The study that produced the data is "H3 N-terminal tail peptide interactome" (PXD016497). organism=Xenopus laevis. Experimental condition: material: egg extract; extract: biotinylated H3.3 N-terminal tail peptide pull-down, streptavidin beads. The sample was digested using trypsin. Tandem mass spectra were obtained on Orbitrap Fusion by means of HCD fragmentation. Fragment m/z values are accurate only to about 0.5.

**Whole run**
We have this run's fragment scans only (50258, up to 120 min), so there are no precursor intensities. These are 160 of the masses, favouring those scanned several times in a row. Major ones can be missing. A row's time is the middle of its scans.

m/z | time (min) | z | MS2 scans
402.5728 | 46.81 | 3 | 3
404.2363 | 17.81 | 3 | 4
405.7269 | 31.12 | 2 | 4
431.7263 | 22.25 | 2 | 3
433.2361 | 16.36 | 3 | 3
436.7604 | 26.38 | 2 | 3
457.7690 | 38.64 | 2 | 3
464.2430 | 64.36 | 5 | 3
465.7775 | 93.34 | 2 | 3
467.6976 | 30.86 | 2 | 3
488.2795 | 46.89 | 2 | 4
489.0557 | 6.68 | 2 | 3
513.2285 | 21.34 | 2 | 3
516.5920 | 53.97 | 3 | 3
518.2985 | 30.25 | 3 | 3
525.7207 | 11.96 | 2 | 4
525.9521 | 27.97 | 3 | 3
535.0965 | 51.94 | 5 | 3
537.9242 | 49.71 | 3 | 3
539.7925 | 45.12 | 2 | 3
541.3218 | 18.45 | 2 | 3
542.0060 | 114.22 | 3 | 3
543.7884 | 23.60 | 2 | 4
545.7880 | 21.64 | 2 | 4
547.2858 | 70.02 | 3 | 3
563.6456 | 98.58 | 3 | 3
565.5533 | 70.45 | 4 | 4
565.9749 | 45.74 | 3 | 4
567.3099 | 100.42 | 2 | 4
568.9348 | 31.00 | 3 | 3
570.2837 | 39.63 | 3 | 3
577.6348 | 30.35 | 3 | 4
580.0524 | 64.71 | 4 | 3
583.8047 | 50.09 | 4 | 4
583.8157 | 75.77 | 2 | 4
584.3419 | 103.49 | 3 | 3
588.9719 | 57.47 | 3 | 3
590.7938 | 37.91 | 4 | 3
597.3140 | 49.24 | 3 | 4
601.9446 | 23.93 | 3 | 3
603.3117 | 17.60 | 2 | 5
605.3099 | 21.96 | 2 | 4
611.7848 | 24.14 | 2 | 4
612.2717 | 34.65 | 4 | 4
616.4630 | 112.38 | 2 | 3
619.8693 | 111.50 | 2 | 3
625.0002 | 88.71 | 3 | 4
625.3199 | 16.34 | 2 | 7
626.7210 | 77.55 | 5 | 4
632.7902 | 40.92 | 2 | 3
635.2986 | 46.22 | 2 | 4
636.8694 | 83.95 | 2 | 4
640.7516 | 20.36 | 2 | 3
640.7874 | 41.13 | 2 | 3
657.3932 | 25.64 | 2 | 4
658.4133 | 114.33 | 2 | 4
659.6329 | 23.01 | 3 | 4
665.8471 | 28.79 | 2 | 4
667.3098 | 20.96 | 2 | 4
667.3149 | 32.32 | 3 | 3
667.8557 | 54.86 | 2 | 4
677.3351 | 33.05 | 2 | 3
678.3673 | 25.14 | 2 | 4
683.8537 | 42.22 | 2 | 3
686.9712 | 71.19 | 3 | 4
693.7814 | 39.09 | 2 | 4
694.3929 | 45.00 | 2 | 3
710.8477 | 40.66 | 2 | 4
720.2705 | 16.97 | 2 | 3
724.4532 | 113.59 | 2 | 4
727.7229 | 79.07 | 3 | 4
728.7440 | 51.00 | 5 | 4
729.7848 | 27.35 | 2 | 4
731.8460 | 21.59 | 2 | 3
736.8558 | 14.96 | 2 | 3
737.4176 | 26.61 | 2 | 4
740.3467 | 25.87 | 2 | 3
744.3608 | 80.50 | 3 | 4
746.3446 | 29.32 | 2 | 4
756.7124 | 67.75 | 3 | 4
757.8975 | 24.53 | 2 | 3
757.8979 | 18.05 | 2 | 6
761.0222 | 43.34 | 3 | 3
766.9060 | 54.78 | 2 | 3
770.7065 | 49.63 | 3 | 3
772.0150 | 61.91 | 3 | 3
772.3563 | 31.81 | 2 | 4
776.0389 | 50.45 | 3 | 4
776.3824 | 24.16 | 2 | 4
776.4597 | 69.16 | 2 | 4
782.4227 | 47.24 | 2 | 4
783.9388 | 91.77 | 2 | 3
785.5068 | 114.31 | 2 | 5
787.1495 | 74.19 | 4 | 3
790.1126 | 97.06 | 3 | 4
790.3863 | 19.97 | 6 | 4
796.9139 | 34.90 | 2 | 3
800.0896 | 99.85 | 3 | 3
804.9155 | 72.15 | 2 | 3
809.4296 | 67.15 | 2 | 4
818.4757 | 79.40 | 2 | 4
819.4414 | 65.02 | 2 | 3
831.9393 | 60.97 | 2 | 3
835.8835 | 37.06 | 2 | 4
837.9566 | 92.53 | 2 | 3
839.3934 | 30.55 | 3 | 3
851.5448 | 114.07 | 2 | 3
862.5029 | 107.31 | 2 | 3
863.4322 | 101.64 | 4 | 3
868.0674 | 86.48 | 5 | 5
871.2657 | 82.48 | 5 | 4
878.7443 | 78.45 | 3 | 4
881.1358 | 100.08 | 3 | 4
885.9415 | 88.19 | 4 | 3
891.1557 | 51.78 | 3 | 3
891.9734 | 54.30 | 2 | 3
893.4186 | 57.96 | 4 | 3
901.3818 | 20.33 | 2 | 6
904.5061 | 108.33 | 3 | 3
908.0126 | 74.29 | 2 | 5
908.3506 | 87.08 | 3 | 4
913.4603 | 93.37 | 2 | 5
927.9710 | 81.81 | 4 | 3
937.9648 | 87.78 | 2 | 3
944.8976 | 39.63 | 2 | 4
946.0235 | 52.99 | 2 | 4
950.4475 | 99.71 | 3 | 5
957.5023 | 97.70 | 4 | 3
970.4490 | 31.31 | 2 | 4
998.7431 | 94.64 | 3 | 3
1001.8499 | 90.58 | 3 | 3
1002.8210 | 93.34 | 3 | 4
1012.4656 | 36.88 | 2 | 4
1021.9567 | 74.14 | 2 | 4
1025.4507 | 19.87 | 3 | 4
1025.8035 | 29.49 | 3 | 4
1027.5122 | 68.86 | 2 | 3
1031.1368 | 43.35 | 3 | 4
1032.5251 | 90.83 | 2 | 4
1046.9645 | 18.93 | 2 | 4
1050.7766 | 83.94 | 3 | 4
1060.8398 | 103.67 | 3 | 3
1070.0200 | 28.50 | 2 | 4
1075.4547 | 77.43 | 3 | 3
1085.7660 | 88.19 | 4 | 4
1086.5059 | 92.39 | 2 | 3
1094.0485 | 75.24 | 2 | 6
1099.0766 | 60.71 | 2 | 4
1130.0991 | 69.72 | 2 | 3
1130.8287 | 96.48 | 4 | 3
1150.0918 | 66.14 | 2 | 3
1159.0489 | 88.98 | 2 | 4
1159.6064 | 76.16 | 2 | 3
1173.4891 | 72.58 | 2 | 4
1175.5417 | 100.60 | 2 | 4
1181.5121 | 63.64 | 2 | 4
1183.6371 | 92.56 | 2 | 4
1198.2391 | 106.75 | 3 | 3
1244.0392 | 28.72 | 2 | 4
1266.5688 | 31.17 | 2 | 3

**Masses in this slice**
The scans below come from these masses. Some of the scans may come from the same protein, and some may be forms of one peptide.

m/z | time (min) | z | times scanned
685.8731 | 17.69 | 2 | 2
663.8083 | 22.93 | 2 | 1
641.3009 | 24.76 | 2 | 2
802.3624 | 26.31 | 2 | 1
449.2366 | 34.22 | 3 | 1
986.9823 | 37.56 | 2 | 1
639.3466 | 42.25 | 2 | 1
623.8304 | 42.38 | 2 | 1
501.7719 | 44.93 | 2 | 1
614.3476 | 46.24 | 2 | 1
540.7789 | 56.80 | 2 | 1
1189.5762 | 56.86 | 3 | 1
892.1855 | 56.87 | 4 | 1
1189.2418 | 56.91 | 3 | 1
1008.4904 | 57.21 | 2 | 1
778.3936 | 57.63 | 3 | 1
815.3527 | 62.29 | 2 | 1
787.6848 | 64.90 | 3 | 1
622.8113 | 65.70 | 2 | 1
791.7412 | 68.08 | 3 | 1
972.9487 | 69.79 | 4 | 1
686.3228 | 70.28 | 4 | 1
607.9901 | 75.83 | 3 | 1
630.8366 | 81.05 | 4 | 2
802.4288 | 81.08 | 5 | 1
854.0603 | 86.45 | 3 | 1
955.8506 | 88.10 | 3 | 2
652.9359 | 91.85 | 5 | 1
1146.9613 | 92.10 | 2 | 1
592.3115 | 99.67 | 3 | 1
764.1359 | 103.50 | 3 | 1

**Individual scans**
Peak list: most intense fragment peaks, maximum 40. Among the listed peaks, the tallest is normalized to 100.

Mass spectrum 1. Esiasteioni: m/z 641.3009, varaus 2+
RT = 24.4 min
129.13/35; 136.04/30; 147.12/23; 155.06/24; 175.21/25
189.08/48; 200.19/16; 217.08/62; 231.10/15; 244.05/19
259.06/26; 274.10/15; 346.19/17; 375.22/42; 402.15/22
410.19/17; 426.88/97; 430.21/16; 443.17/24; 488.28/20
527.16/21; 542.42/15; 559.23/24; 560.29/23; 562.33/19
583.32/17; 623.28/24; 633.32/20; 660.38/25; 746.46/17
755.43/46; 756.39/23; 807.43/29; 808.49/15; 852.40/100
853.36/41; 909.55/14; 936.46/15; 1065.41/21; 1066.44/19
Leading candidate: SEEEFTAINNK
Reliability: firm
Peak assignments: 147.12 = y1, 375.22 = y3, 488.28 = y4, 559.23 = y5, 660.38 = y6, 807.43 = y7, 936.46 = y8, 1065.41 = y9, 217.08 = b2, 346.19 = b3, 129.13 = y1-18, 244.05 = y2-17, 189.08 = a2, 808.49 = y7 13C

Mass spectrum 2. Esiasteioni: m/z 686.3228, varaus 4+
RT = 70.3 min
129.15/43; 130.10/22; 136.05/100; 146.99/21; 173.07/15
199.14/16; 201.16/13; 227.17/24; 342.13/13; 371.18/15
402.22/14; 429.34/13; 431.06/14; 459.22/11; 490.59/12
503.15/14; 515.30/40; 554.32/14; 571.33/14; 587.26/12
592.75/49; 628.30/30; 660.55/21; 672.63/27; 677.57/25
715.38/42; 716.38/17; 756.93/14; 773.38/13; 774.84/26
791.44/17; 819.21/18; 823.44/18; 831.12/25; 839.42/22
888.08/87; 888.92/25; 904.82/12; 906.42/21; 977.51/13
Leading candidate: QELSFYSIPEFEEWKNNTESHK
Reliability: good
Peak assignments: 146.99 = y1, 715.38 = y6, 774.84 = y12^2, 839.42 = y13^2, 888.08 = y14^2, 592.75 = y14^3, 129.15 = y1-18, 587.26 = b5-18, 371.18 = y3 or b3, 791.44 = b13-18^2 or y19^3, 136.05 = immonium Y, 716.38 = y6 13C

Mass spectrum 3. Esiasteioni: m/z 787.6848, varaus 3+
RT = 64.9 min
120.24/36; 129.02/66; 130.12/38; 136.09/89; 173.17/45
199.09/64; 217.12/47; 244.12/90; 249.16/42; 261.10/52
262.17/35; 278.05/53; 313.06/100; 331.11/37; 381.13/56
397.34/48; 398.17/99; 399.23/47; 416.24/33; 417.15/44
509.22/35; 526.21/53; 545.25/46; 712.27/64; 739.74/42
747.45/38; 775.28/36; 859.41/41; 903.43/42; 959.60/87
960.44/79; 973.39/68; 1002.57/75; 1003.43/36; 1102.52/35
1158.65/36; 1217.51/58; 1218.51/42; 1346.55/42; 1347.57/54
Leading candidate: GGESIYGGFFEDENFSVQHNK
Reliability: firm
Peak assignments: 261.10 = y2, 398.17 = y3, 526.21 = y4, 712.27 = y6, 859.41 = y7, 973.39 = y8, 1102.52 = y9, 1217.51 = y10, 1346.55 = y11, 747.45 = y12^2, 959.60 = y16^2, 244.12 = b3, 331.11 = b4, 129.02 = y1-18, 313.06 = b4-18 or y5^2, 136.09 = immonium Y, 1218.51 = y10 13C

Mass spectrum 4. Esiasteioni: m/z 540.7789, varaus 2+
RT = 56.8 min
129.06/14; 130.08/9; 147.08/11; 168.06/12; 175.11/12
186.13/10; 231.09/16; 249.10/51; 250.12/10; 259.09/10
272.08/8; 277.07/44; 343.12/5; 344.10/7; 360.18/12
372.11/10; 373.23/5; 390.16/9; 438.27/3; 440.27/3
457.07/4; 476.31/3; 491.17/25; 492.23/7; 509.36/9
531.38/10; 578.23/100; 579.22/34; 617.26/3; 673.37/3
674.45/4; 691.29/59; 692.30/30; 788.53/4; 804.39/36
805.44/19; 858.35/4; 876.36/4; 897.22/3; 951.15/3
Leading candidate: EFLLSMANR
Reliability: firm
Peak assignments: 175.11 = y1, 360.18 = y3, 491.17 = y4, 578.23 = y5, 691.29 = y6, 804.39 = y7, 476.31 = y8^2, 277.07 = b2, 390.16 = b3, 272.08 = y2-17, 343.12 = y3-17, 673.37 = y6-18, 259.09 = b2-18, 372.11 = b3-18, 249.10 = a2, 492.23 = y4 13C, 579.22 = y5 13C, 692.30 = y6 13C, 805.44 = y7 13C

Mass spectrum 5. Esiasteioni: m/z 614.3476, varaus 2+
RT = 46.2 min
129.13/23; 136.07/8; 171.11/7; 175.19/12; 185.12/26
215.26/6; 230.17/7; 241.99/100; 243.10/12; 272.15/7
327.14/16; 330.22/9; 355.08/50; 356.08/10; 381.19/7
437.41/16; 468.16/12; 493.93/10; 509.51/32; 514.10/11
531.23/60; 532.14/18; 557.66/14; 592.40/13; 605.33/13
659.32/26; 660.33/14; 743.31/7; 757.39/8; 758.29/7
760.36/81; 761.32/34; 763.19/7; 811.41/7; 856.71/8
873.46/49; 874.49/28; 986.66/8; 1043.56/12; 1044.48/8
Leading candidate: [+42.0106]-AAGLLTKPQMR
Reliability: firm
Peak assignments: 175.19 = y1, 531.23 = y4, 659.32 = y5, 330.22 = y5^2, 760.36 = y6, 381.19 = y6^2, 873.46 = y7, 437.41 = y7^2, 986.66 = y8, 493.93 = y8^2, 1043.56 = y9, 557.66 = y10^2, 185.12 = b2, 241.99 = b3, 355.08 = b4, 468.16 = b5, 743.31 = y6-17, 327.14 = a4, 605.33 = prec-18^2, 356.08 = b4 13C, 532.14 = y4 13C, 660.33 = y5 13C, 761.32 = y6 13C, 874.49 = y7 13C, 1044.48 = y9 13C

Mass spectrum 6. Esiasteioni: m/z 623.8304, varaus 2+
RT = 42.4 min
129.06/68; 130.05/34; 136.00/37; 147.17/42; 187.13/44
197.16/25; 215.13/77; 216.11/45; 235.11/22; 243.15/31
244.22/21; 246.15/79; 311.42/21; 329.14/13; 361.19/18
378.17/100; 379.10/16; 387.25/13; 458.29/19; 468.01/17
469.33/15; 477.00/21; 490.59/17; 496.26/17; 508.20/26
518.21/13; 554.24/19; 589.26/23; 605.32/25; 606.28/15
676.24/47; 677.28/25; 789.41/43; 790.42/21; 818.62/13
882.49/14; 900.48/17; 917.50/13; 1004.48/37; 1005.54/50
Leading candidate: EISQLSALEEK
Reliability: firm
Peak assignments: 147.17 = y1, 518.21 = y4, 589.26 = y5, 676.24 = y6, 789.41 = y7, 917.50 = y8, 1004.48 = y9, 243.15 = b2, 458.29 = b4, 129.06 = y1-18, 387.25 = y3-18, 900.48 = y8-17, 554.24 = b5-17, 215.13 = a2, 677.28 = y6 13C, 790.42 = y7 13C

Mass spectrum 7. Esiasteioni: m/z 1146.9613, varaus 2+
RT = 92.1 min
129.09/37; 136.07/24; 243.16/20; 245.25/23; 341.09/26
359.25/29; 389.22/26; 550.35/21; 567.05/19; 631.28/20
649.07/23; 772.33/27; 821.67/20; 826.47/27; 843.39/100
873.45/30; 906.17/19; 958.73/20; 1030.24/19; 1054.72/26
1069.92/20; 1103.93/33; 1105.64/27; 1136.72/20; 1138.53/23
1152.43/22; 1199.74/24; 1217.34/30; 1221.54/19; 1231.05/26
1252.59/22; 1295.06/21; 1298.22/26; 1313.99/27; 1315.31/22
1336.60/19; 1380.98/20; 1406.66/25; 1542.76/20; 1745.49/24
Leading candidate: [+42.0106]-AENDNWDADDFDPEDLNQK
Reliability: good
Peak assignments: 389.22 = y3, 843.39 = y7, 1105.64 = y9, 1406.66 = y12, 243.16 = b2, 772.33 = b6, 129.09 = y1-18, 826.47 = y7-17

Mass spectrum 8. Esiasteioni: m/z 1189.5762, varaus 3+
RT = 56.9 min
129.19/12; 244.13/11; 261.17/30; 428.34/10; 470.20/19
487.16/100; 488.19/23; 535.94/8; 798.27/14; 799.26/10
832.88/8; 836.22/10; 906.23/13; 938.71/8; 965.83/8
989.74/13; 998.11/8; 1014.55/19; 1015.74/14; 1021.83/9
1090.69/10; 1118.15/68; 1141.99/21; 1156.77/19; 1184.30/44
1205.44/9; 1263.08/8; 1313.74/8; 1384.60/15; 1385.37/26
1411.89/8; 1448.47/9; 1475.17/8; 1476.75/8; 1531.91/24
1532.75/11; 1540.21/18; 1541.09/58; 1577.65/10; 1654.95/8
Leading candidate: KSPDEDQNEDQELQVTSTVRPEEIPTIPENK with an M+1 precursor
Reliability: tentative
Peak assignments: 261.17 = y2, 487.16 = y4, 798.27 = y7, 906.23 = y16^2, 965.83 = y25^3, 428.34 = b4, 1384.60 = b24^2, 989.74 = b26^3, 1540.21 = b27^2, 129.19 = y1-18, 470.20 = y4-17, 244.13 = y2-17 or y4^2, 1141.99 = b20-17^2 or b20-18^2, 488.19 = y4 13C

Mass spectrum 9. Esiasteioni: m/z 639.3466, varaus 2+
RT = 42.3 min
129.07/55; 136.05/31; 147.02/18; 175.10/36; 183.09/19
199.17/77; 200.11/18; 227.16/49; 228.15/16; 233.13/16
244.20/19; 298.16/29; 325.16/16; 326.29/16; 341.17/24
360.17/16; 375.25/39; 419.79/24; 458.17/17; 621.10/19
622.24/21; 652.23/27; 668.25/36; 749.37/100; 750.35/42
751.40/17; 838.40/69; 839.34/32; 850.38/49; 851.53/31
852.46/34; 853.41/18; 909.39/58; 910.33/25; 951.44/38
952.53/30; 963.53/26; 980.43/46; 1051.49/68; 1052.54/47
Leading candidate: LLAAGSQFDTVR
Reliability: firm
Peak assignments: 175.10 = y1, 375.25 = y3, 852.46 = y7, 909.39 = y8, 980.43 = y9, 1051.49 = y10, 227.16 = b2, 298.16 = b3, 963.53 = y9-17, 199.17 = a2, 341.17 = a4, 853.41 = y7 13C, 910.33 = y8 13C, 1052.54 = y10 13C

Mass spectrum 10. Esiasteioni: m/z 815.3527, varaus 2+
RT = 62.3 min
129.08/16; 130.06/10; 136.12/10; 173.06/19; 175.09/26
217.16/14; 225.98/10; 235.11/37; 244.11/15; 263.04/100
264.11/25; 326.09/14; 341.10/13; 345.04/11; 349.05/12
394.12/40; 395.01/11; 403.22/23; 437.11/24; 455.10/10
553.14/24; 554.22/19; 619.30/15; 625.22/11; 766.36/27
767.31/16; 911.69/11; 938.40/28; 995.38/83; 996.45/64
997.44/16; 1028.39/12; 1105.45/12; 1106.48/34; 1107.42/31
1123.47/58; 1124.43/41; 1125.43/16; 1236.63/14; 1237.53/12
Leading candidate: DFMIQGGDFSEGNGR
Reliability: firm
Peak assignments: 175.09 = y1, 403.22 = y4, 619.30 = y6, 766.36 = y7, 938.40 = y9, 995.38 = y10, 1123.47 = y11, 1236.63 = y12, 263.04 = b2, 394.12 = b3, 1105.45 = y11-18, 1106.48 = y11-17, 235.11 = a2, 395.01 = b3 13C, 767.31 = y7 13C, 996.45 = y10 13C, 1124.43 = y11 13C, 1237.53 = y12 13C

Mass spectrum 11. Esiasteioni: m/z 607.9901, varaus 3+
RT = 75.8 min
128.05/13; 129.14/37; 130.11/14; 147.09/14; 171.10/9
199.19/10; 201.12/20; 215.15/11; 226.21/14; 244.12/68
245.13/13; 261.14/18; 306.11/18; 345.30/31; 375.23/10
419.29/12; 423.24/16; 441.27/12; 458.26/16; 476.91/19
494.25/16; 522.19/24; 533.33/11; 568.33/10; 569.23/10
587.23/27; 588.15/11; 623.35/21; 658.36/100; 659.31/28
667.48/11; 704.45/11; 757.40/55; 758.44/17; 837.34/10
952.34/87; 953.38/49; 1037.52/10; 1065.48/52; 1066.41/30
Leading candidate: GVEHVTVDDLVAEITPK
Reliability: firm
Peak assignments: 147.09 = y1, 244.12 = y2, 345.30 = y3, 458.26 = y4, 587.23 = y5, 658.36 = y6, 757.40 = y7, 423.24 = b4, 522.19 = b5, 623.35 = b6, 837.34 = b8, 419.29 = b8^2, 952.34 = b9, 476.91 = b9^2, 1065.48 = b10, 533.33 = b10^2, 226.21 = y2-18, 441.27 = y4-17, 569.23 = y5-18, 494.25 = a5, 129.14 = a2 or y1-18, 588.15 = y5 13C, 659.31 = y6 13C, 758.44 = y7 13C, 953.38 = b9 13C, 1066.41 = b10 13C

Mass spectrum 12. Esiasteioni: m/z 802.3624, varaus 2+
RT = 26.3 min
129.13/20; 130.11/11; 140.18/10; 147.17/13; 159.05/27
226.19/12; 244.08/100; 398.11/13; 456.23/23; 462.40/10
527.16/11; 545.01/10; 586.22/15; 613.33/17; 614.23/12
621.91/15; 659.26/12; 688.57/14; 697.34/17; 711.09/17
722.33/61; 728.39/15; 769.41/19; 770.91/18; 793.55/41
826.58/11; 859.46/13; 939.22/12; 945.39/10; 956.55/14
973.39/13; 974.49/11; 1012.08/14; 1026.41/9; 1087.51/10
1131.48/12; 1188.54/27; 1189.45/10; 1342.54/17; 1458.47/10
Leading candidate: QTWTNNMSNAPDPK
Reliability: firm
Peak assignments: 147.17 = y1, 244.08 = y2, 456.23 = y4, 527.16 = y5, 728.39 = y7, 859.46 = y8, 973.39 = y9, 1087.51 = y10, 1188.54 = y11, 129.13 = y1-18, 226.19 = y2-18, 398.11 = b3-18, 613.33 = b5-18, 945.39 = b8-18, 1131.48 = b10-17, 1342.54 = b12-18, 793.55 = prec-18^2, 159.05 = immonium W, 1189.45 = y11 13C

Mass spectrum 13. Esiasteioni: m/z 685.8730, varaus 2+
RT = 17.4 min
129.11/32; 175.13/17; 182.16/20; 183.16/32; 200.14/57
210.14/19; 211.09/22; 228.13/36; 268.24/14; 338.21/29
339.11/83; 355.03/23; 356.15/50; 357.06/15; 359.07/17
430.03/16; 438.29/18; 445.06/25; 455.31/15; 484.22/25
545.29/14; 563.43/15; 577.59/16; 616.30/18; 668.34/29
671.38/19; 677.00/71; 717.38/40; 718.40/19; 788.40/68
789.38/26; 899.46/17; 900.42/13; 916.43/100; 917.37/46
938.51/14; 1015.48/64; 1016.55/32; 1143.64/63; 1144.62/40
Leading candidate: QVQVQATAEQIR
Reliability: firm
Peak assignments: 175.13 = y1, 545.29 = y4, 616.30 = y5, 717.38 = y6, 359.07 = y6^2, 788.40 = y7, 916.43 = y8, 1015.48 = y9, 1143.64 = y10, 228.13 = b2, 356.15 = b3, 455.31 = b4, 899.46 = y8-17, 563.43 = y10-18^2, 210.14 = b2-18, 211.09 = b2-17, 338.21 = b3-18, 339.11 = b3-17, 438.29 = b4-17, 938.51 = b9-17, 200.14 = a2, 677.00 = prec-18^2, 357.06 = b3 13C, 718.40 = y6 13C, 789.38 = y7 13C, 917.37 = y8 13C, 1016.55 = y9 13C, 1144.62 = y10 13C

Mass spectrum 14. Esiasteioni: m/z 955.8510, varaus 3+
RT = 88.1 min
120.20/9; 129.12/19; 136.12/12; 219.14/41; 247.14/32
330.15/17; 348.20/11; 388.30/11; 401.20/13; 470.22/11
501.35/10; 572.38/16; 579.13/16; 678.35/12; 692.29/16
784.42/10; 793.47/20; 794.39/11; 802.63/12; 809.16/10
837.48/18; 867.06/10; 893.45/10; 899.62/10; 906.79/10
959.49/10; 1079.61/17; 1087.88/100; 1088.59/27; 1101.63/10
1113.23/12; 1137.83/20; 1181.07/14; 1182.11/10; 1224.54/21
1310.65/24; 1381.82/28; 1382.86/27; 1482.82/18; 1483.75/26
Leading candidate: VFTASSVPTENHITPGQSIDLVALLQK
Reliability: firm
Peak assignments: 388.30 = y3, 501.35 = y4, 572.38 = y5, 784.42 = y7, 899.62 = y8, 1381.82 = y13, 1482.82 = y14, 867.06 = y16^2, 1087.88 = y20^2, 1181.07 = y22^2, 1224.54 = y23^2, 1310.65 = y25^2, 247.14 = b2, 348.20 = b3, 129.12 = y1-18, 330.15 = b3-18, 401.20 = b4-18, 219.14 = a2, 692.29 = b7 or b13^2, 120.20 = immonium F, 1382.86 = y13 13C

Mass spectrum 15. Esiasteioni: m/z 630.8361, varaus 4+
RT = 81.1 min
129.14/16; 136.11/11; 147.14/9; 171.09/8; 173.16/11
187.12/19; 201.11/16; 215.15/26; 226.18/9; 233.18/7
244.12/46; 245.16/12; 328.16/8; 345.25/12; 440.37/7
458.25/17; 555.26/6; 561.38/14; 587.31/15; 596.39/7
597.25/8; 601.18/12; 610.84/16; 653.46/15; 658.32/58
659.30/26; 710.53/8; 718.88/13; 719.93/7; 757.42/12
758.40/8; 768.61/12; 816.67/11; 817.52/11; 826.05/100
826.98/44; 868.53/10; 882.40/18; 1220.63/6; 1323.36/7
Against scan 11, this peptide measures about 698.37 Da heavier. Shared peaks include that scan's y1, y2, y3, y4, y5, y6 and y7. Moved by the same mass, divided by the ion's charge: scan 11's b5 to 1220.63 (b11 here), b8^2 to 768.61 (b14^2 here), b9^2 to 826.05 (b15^2 here), b10^2 to 882.40 (b16^2 here).
Leading candidate: DVINEKGVEHVTVDDLVAEITPK
Reliability: firm
Peak assignments: 147.14 = y1, 244.12 = y2, 345.25 = y3, 173.16 = y3^2, 458.25 = y4, 587.31 = y5, 658.32 = y6, 757.42 = y7, 215.15 = b2, 561.38 = b10^2, 1220.63 = b11, 610.84 = b11^2, 768.61 = b14^2, 826.05 = b15^2, 882.40 = b16^2, 129.14 = y1-18, 226.18 = y2-18, 440.37 = y4-18, 187.12 = a2, 659.30 = y6 13C

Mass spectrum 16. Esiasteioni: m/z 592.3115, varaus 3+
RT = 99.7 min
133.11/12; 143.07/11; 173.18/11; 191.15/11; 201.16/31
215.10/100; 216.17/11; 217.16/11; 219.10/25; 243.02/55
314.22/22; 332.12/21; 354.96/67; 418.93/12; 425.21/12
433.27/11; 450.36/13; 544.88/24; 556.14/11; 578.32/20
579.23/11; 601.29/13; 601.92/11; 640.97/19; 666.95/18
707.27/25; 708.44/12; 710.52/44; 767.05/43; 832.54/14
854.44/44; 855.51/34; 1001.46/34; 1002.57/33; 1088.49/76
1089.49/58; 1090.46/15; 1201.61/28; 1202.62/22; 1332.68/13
Leading candidate: LELSMLSFFEQFRK
Reliability: firm
Peak assignments: 450.36 = y3, 578.32 = y4, 707.27 = y5, 854.44 = y6, 1001.46 = y7, 1088.49 = y8, 544.88 = y8^2, 1201.61 = y9, 601.29 = y9^2, 1332.68 = y10, 666.95 = y10^2, 710.52 = y11^2, 767.05 = y12^2, 243.02 = b2, 433.27 = y3-17, 425.21 = b4-18, 215.10 = a2, 708.44 = y5 13C, 1089.49 = y8 13C, 1202.62 = y9 13C

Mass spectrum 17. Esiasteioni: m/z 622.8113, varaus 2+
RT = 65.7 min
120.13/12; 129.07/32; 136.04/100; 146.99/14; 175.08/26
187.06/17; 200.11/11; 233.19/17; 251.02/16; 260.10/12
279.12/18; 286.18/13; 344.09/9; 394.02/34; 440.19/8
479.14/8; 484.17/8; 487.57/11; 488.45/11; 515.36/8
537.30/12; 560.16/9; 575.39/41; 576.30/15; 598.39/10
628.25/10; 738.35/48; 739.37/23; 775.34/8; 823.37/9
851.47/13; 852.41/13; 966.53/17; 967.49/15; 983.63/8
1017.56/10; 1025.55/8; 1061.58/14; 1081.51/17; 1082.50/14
Leading candidate: YDDLYSSLIR
Reliability: firm
Peak assignments: 175.08 = y1, 575.39 = y5, 738.35 = y6, 851.47 = y7, 966.53 = y8, 1081.51 = y9, 279.12 = b2, 394.02 = b3, 251.02 = a2, 479.14 = a4, 576.30 = y5 13C, 739.37 = y6 13C, 1082.50 = y9 13C

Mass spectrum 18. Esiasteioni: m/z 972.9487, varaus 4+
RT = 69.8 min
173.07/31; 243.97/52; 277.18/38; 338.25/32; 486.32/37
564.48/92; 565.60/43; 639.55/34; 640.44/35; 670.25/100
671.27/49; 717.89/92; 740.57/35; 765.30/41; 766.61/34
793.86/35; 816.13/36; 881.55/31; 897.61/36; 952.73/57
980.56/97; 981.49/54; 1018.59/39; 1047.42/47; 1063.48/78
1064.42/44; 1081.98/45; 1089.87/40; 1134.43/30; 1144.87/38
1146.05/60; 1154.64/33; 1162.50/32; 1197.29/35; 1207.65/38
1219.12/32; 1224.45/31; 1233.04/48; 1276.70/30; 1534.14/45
Leading candidate: QQSGTETDTVTFEASQQQQNFGEALVFTNSQHSSR with an M+1 precursor
Reliability: fair
Peak assignments: 486.32 = y4, 1063.48 = y9, 1162.50 = y10, 897.61 = y16^2, 1089.87 = y19^2, 1197.29 = y21^2, 1233.04 = y22^2, 1047.42 = b10, 1064.42 = y9 13C

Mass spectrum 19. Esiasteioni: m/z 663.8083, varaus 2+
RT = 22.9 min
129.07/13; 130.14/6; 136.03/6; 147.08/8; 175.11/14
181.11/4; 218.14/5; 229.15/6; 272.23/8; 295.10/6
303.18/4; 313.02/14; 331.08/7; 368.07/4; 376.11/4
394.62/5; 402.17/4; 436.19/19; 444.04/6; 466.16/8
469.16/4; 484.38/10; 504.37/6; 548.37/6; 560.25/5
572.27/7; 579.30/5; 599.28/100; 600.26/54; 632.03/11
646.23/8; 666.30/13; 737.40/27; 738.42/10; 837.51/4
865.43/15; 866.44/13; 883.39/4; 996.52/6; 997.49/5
Leading candidate: ESNMQASLYQR
Reliability: firm
Peak assignments: 175.11 = y1, 466.16 = y3, 579.30 = y4, 666.30 = y5, 737.40 = y6, 865.43 = y7, 996.52 = y8, 599.28 = y10^2, 331.08 = b3, 313.02 = b3-18, 444.04 = b4-18, 572.27 = b5-18, 136.03 = immonium Y, 738.42 = y6 13C

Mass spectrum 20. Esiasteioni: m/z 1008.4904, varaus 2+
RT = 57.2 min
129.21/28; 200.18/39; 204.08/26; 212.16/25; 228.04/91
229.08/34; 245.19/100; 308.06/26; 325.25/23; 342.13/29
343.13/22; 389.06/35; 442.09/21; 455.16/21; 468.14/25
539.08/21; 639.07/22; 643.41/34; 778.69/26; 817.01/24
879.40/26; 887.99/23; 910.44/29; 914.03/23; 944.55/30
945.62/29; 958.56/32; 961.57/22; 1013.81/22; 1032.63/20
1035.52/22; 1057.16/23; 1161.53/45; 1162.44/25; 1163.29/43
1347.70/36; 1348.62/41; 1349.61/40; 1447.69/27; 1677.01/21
Leading candidate: NLNPMVSVEADTENINQK
Reliability: good
Peak assignments: 389.06 = y3, 961.57 = y8, 1032.63 = y9, 1161.53 = y10, 1347.70 = y12, 228.04 = b2, 342.13 = b3, 325.25 = b3-17, 200.18 = a2, 1162.44 = y10 13C

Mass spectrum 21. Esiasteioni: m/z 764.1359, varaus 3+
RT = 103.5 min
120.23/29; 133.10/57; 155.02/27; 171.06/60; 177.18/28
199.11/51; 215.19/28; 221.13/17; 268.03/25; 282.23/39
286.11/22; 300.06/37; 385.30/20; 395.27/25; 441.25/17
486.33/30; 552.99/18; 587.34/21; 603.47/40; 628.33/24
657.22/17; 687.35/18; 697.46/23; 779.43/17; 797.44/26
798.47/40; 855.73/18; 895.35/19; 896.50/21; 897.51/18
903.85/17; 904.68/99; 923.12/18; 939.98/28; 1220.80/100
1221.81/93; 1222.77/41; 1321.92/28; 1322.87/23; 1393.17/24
Leading candidate: VVTIAPGLFATPLLVGLPEKVR
Reliability: firm
Peak assignments: 628.33 = y5, 798.47 = y7, 897.51 = y8, 1220.80 = y11, 1321.92 = y12, 855.73 = y16^2, 903.85 = y17^2, 603.47 = y17^3, 939.98 = y18^2, 199.11 = b2, 300.06 = b3, 395.27 = b4-18, 171.06 = a2, 385.30 = a4 or y3-17, 120.23 = immonium F, 1221.81 = y11 13C, 1322.87 = y12 13C

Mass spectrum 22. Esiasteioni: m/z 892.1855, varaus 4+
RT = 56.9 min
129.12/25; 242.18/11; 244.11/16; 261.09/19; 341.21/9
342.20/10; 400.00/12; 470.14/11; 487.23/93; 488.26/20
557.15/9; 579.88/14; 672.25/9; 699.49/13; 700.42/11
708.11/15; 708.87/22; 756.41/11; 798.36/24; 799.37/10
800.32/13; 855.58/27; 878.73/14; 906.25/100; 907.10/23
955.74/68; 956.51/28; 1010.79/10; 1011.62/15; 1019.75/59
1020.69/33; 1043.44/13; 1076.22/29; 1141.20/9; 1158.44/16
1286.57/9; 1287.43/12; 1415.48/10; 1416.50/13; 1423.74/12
Leading candidate: KSPDEDQNEDQELQVTSTVRPEEIPTIPENK
Reliability: firm
Peak assignments: 261.09 = y2, 487.23 = y4, 798.36 = y7, 855.58 = y15^2, 906.25 = y16^2, 955.74 = y17^2, 1019.75 = y18^2, 1076.22 = y19^2, 557.15 = b5, 672.25 = b6, 800.32 = b7, 1043.44 = b9, 1158.44 = b10, 579.88 = b10^2, 1286.57 = b11, 1415.48 = b12, 708.11 = b12^2, 129.12 = y1-18, 470.14 = y4-17, 244.11 = y2-17 or y4^2, 878.73 = b15^2 or y23-18^3, 488.26 = y4 13C, 799.37 = y7 13C

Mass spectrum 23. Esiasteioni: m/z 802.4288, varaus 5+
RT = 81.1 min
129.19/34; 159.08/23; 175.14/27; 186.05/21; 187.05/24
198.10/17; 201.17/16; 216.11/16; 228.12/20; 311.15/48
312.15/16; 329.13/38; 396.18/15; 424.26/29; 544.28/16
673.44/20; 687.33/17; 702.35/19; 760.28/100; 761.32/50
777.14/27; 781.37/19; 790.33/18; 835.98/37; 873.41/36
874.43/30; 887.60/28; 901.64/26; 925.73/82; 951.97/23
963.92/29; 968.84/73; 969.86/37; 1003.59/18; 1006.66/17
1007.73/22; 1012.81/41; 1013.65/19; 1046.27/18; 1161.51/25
Leading candidate: GKDTNGSQFFIITKPTPHLDGLHVVFGQVISGQDVVR with an M+1 precursor
Reliability: fair
Also possible: GKDTN[+0.9840]GSQFFIITKPTPHLDGLHVVFGQVISGQDVVR, speculative
Peak assignments (first sequence): 175.14 = y1, 187.05 = y3^2, 673.44 = y6, 760.28 = y7, 873.41 = y8, 702.35 = y13^2, 186.05 = b2, 790.33 = b22^3, 835.98 = b23^3, 1012.81 = b28^3, 761.32 = y7 13C

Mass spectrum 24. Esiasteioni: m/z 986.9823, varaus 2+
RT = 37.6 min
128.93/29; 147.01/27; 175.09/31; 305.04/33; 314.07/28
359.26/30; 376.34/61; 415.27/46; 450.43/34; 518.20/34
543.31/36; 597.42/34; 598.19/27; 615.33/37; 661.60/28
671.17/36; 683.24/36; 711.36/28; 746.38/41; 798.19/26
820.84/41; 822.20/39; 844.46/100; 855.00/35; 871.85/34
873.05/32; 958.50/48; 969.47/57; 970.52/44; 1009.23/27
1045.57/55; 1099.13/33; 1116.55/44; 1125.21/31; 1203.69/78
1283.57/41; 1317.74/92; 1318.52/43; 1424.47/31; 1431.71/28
Leading candidate: ALETQLNSASNPNDETIR
Reliability: firm
Peak assignments: 175.09 = y1, 518.20 = y4, 844.46 = y7, 958.50 = y8, 1045.57 = y9, 1116.55 = y10, 1203.69 = y11, 1317.74 = y12, 314.07 = b3, 415.27 = b4, 543.31 = b5

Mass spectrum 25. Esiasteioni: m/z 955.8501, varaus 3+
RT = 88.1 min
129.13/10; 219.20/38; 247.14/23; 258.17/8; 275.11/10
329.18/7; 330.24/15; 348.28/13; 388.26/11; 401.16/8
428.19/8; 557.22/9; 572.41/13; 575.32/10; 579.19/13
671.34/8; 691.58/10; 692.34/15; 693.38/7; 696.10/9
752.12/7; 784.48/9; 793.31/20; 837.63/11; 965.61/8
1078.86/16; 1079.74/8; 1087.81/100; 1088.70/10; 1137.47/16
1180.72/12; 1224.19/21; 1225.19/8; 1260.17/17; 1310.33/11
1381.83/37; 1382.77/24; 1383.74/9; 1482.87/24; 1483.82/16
Same precursor as scan 14 and at about the same time. Recurring here: that scan's y5, y7, y13, y14, y20^2, y22^2, y23^2 and y25^2.
Leading candidate: VFTASSVPTENHITPGQSIDLVALLQK
Reliability: firm
Peak assignments: 275.11 = y2, 388.26 = y3, 572.41 = y5, 671.34 = y6, 784.48 = y7, 1381.83 = y13, 691.58 = y13^2, 1482.87 = y14, 1087.81 = y20^2, 1137.47 = y21^2, 1180.72 = y22^2, 1224.19 = y23^2, 1260.17 = y24^2, 1310.33 = y25^2, 247.14 = b2, 348.28 = b3, 129.13 = y1-18, 258.17 = y2-17, 330.24 = b3-18, 401.16 = b4-18, 575.32 = b6-18, 219.20 = a2, 692.34 = b7 or b13^2, 1382.77 = y13 13C, 1483.82 = y14 13C

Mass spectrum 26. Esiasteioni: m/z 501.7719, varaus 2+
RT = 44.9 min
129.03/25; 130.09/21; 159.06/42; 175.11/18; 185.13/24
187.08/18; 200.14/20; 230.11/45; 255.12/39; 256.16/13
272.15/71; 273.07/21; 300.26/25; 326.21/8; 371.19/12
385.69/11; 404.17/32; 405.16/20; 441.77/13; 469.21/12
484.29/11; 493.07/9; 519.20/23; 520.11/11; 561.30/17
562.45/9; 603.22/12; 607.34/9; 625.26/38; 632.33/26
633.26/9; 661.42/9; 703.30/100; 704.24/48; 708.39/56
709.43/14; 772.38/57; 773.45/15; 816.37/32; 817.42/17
Leading candidate: WLAIDASAR
Reliability: firm
Peak assignments: 175.11 = y1, 404.17 = y4, 519.20 = y5, 632.33 = y6, 703.30 = y7, 816.37 = y8, 300.26 = b2, 371.19 = b3, 484.29 = b4, 272.15 = a2, 520.11 = y5 13C, 633.26 = y6 13C, 704.24 = y7 13C, 817.42 = y8 13C

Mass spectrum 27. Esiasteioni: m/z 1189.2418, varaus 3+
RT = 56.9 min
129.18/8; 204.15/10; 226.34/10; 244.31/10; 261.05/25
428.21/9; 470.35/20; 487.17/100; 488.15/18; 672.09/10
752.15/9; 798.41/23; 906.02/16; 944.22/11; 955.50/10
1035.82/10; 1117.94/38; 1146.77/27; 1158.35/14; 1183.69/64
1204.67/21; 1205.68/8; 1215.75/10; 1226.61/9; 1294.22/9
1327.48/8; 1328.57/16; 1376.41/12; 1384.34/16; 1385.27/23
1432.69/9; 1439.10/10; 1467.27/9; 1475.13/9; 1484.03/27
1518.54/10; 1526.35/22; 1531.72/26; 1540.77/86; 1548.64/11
The same neutral mass as scan 22, in a different charge state and at about the same time. Shared peaks include scan 22's b6, b10, y2, y4, y7, y16^2 and y17^2.
Leading candidate: KSPDEDQNEDQELQVTSTVRPEEIPTIPENK
Reliability: good
Peak assignments: 261.05 = y2, 487.17 = y4, 244.31 = y4^2, 798.41 = y7, 906.02 = y16^2, 955.50 = y17^2, 1204.67 = y21^2, 1117.94 = y29^3, 1146.77 = y30^3, 428.21 = b4, 672.09 = b6, 1158.35 = b10, 1328.57 = b23^2, 1484.03 = b26^2, 129.18 = y1-18, 1439.10 = y25-17^2 or y25-18^2, 1475.13 = b26-17^2 or b26-18^2, 1531.72 = b27-17^2 or b27-18^2, 488.15 = y4 13C

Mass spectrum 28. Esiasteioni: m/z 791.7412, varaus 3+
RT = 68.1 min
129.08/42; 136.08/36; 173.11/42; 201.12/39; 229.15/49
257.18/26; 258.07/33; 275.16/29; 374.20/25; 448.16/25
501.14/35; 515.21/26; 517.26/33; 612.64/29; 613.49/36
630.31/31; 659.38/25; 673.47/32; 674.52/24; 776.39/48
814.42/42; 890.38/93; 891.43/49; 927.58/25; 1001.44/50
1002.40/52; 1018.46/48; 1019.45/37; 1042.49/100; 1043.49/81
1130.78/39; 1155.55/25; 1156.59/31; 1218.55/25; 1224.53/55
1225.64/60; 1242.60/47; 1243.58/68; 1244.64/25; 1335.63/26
Leading candidate: IDASSRPSIDISIQNCGELVQK
Reliability: firm
Peak assignments: 275.16 = y2, 374.20 = y3, 673.47 = y6, 776.39 = y7, 890.38 = y8, 1018.46 = y9, 1218.55 = y11, 1130.78 = y21^2, 229.15 = b2, 630.31 = b6, 814.42 = b8, 927.58 = b9, 1042.49 = b10, 1155.55 = b11, 1242.60 = b12, 129.08 = y1-18, 257.18 = y2-18, 201.12 = a2, 891.43 = y8 13C, 1019.45 = y9 13C, 1043.49 = b10 13C

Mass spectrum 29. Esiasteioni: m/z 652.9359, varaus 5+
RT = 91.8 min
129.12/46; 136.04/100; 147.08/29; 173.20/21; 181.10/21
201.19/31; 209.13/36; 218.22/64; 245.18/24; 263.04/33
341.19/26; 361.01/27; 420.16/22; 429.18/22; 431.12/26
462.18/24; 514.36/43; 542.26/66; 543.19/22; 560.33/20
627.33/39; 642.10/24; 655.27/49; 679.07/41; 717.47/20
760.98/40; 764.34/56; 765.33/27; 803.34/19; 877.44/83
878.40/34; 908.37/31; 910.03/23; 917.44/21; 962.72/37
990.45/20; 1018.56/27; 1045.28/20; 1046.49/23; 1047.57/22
Leading candidate: AHYGLLFDEYQGLAHLEALELLSKESDAK
Reliability: firm
Peak assignments: 147.08 = y1, 218.22 = y2, 420.16 = y4, 764.34 = y7, 877.44 = y8, 990.45 = y9, 560.33 = y10^2, 962.72 = y18^2, 642.10 = y18^3, 209.13 = b2, 429.18 = b4, 542.26 = b5, 655.27 = b6, 917.44 = b8, 1046.49 = b9, 129.12 = y1-18, 181.10 = a2, 136.04 = immonium Y, 543.19 = b5 13C, 765.33 = y7 13C, 878.40 = y8 13C

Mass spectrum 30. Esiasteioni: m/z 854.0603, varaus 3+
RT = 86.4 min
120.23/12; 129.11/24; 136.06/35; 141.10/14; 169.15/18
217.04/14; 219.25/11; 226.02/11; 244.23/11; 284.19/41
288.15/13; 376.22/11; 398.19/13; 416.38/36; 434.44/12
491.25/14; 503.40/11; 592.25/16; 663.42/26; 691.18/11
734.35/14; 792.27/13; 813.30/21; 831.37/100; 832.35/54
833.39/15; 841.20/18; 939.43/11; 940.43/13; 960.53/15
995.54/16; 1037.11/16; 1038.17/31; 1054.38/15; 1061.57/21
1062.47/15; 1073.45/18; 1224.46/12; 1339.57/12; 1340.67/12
Leading candidate: FSAQGMGIFNPADYTEPAATDATGK
Reliability: firm
Peak assignments: 376.22 = y4, 592.25 = y6, 663.42 = y7, 734.35 = y8, 831.37 = y9, 416.38 = y9^2, 960.53 = y10, 1061.57 = y11, 1224.46 = y12, 1339.57 = y13, 434.44 = b4, 792.27 = b8, 939.43 = b9, 129.11 = y1-18, 813.30 = y9-18, 217.04 = b2-18, 940.43 = b18-18^2, 288.15 = b3-18 or y3-17, 491.25 = y5 or b5, 120.23 = immonium F, 136.06 = immonium Y, 832.35 = y9 13C, 1062.47 = y11 13C, 1340.67 = y13 13C

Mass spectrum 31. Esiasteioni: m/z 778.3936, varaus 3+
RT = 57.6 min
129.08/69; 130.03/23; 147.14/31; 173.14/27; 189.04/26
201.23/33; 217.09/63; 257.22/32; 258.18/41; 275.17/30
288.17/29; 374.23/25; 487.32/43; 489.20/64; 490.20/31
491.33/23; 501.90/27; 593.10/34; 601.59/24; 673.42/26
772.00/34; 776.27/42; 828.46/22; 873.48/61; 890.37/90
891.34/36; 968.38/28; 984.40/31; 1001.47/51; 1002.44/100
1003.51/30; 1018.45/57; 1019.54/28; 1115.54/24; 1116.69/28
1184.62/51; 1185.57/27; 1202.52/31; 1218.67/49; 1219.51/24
Leading candidate: TDASSKPSVEISIQNCGELVQK
Reliability: firm
Peak assignments: 147.14 = y1, 275.17 = y2, 374.23 = y3, 487.32 = y4, 673.42 = y6, 776.27 = y7, 890.37 = y8, 1018.45 = y9, 1218.67 = y11, 1116.69 = y21^2, 217.09 = b2, 288.17 = b3, 873.48 = b9, 1002.44 = b10, 501.90 = b10^2, 1115.54 = b11, 1202.52 = b12, 129.08 = y1-18, 257.22 = y2-18, 258.18 = y2-17, 1001.47 = y9-17, 1184.62 = b12-18, 189.04 = a2, 601.59 = b12^2 or y11-17^2, 891.34 = y8 13C, 1003.51 = b10 13C, 1019.54 = y9 13C, 1185.57 = b12-18 13C, 1219.51 = y11 13C

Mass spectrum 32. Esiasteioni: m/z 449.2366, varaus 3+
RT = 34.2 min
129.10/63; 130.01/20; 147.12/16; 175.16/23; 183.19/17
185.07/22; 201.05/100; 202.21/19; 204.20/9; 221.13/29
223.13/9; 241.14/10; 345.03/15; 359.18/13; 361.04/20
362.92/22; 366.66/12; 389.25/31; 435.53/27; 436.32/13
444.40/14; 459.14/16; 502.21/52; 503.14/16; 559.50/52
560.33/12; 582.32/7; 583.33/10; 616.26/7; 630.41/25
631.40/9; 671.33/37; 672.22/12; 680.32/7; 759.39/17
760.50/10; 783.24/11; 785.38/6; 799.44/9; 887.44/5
Leading candidate: DLDDQEKLTLR
Reliability: firm
Peak assignments: 175.16 = y1, 389.25 = y3, 630.41 = y5, 759.39 = y6, 887.44 = y7, 444.40 = y7^2, 559.50 = y9^2, 616.26 = y10^2, 459.14 = b4, 201.05 = a2, 502.21 = y4 or y8^2, 631.40 = y5 13C, 760.50 = y6 13C

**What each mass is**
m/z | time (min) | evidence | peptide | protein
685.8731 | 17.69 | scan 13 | QVQVQATAEQIR | UBA domain-containing protein (A0A974BQT3)
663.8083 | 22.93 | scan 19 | ESNMQASLYQR | a variant or close relative of ppig.S
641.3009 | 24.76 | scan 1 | SEEEFTAINNK | kars1.L
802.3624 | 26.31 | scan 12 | QTWTNNMSNAPDPK | top2a.L
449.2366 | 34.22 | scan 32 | DLDDQEKLTLR | pold1.L
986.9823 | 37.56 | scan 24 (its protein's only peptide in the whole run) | ALETQLNSASNPNDETIR | elp1 (rests on one peptide)
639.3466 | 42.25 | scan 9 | LLAAGSQFDTVR | UBR-type domain-containing protein (A0A974HB40)
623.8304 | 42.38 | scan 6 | EISQLSALEEK | pold1.L
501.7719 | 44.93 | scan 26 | WLAIDASAR | kpnb1
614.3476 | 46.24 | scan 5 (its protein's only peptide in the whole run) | [+42.0106]-AAGLLTKPQMR | cox6c.S (rests on one peptide)
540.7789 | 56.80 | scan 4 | EFLLSMANR | ppig.S
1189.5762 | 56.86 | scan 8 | KSPDEDQNEDQELQVTSTVRPEEIPTIPENK with an M+1 precursor (only a guess) | ppig.S, if the peptide is right
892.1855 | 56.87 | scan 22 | KSPDEDQNEDQELQVTSTVRPEEIPTIPENK | ppig.S
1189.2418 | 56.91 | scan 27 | KSPDEDQNEDQELQVTSTVRPEEIPTIPENK | ppig.S
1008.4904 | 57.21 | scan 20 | NLNPMVSVEADTENINQK | sae1
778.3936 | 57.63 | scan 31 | TDASSKPSVEISIQNCGELVQK | ppig.S
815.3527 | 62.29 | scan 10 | DFMIQGGDFSEGNGR | ppig.S
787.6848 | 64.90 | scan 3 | GGESIYGGFFEDENFSVQHNK | ppig.S
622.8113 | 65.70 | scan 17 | YDDLYSSLIR | UBR-type domain-containing protein (A0A974HB40)
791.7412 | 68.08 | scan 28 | IDASSRPSIDISIQNCGELVQK | a variant or close relative of ppig.S
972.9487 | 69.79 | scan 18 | QQSGTETDTVTFEASQQQQNFGEALVFTNSQHSSR with an M+1 precursor (uncertain) | UBA domain-containing protein (A0A974BQT3), if the peptide is right
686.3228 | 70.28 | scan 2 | QELSFYSIPEFEEWKNNTESHK | top2a.L
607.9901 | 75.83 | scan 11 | GVEHVTVDDLVAEITPK | eny2
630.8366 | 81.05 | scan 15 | DVINEKGVEHVTVDDLVAEITPK | eny2
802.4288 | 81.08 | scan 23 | GKDTNGSQFFIITKPTPHLDGLHVVFGQVISGQDVVR with an M+1 precursor (uncertain) | ppig.S, if the peptide is right
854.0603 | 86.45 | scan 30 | FSAQGMGIFNPADYTEPAATDATGK | UBA domain-containing protein (A0A974BQT3)
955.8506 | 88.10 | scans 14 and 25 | VFTASSVPTENHITPGQSIDLVALLQK | UBA domain-containing protein (A0A974BQT3)
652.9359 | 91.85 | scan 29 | AHYGLLFDEYQGLAHLEALELLSKESDAK | Protein FAM114A2 (A0A974D6Y5)
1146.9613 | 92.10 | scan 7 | [+42.0106]-AENDNWDADDFDPEDLNQK | eif3j.L
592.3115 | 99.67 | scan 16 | LELSMLSFFEQFRK | xpo7-b
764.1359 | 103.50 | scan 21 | VVTIAPGLFATPLLVGLPEKVR | hsd17b10.L

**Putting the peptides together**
- Scans 2 and 12: 2 peptides of DNA topoisomerase 2 (top2a.L, Q6INT0). These scans cover residues 190-203 and 583-604 of its 1579 residues.
- Scans 3, 4, 10, 19, 22, 27, 28 and 31: 7 peptides of peptidylprolyl isomerase (ppig.S, A0A1L8EP64) or of its close relatives. Scans 8 and 23 may belong here too.
- Scans 6 and 32: 2 peptides of DNA polymerase (pold1.L, Q642R8). These scans cover residues 1045-1055 and 1093-1103 of its 1109 residues.
- Scans 9 and 17: 2 peptides of UBR-type domain-containing protein (XELAEV_18037980mg, A0A974HB40). These scans cover residues 1021-1042 of its 5225 residues.
- Scans 11 and 15: 2 peptides of Transcription and mRNA export factor ENY2 (eny2, Q3KPT5). These scans cover residues 47-69 of its 96 residues.
- Scans 13, 14, 25 and 30: 3 peptides of UBA domain-containing protein (XELAEV_18000138mg, A0A974BQT3). These scans cover residues 93-104, 251-275 and 326-352 of its 1184 residues. Scan 18 may belong here too.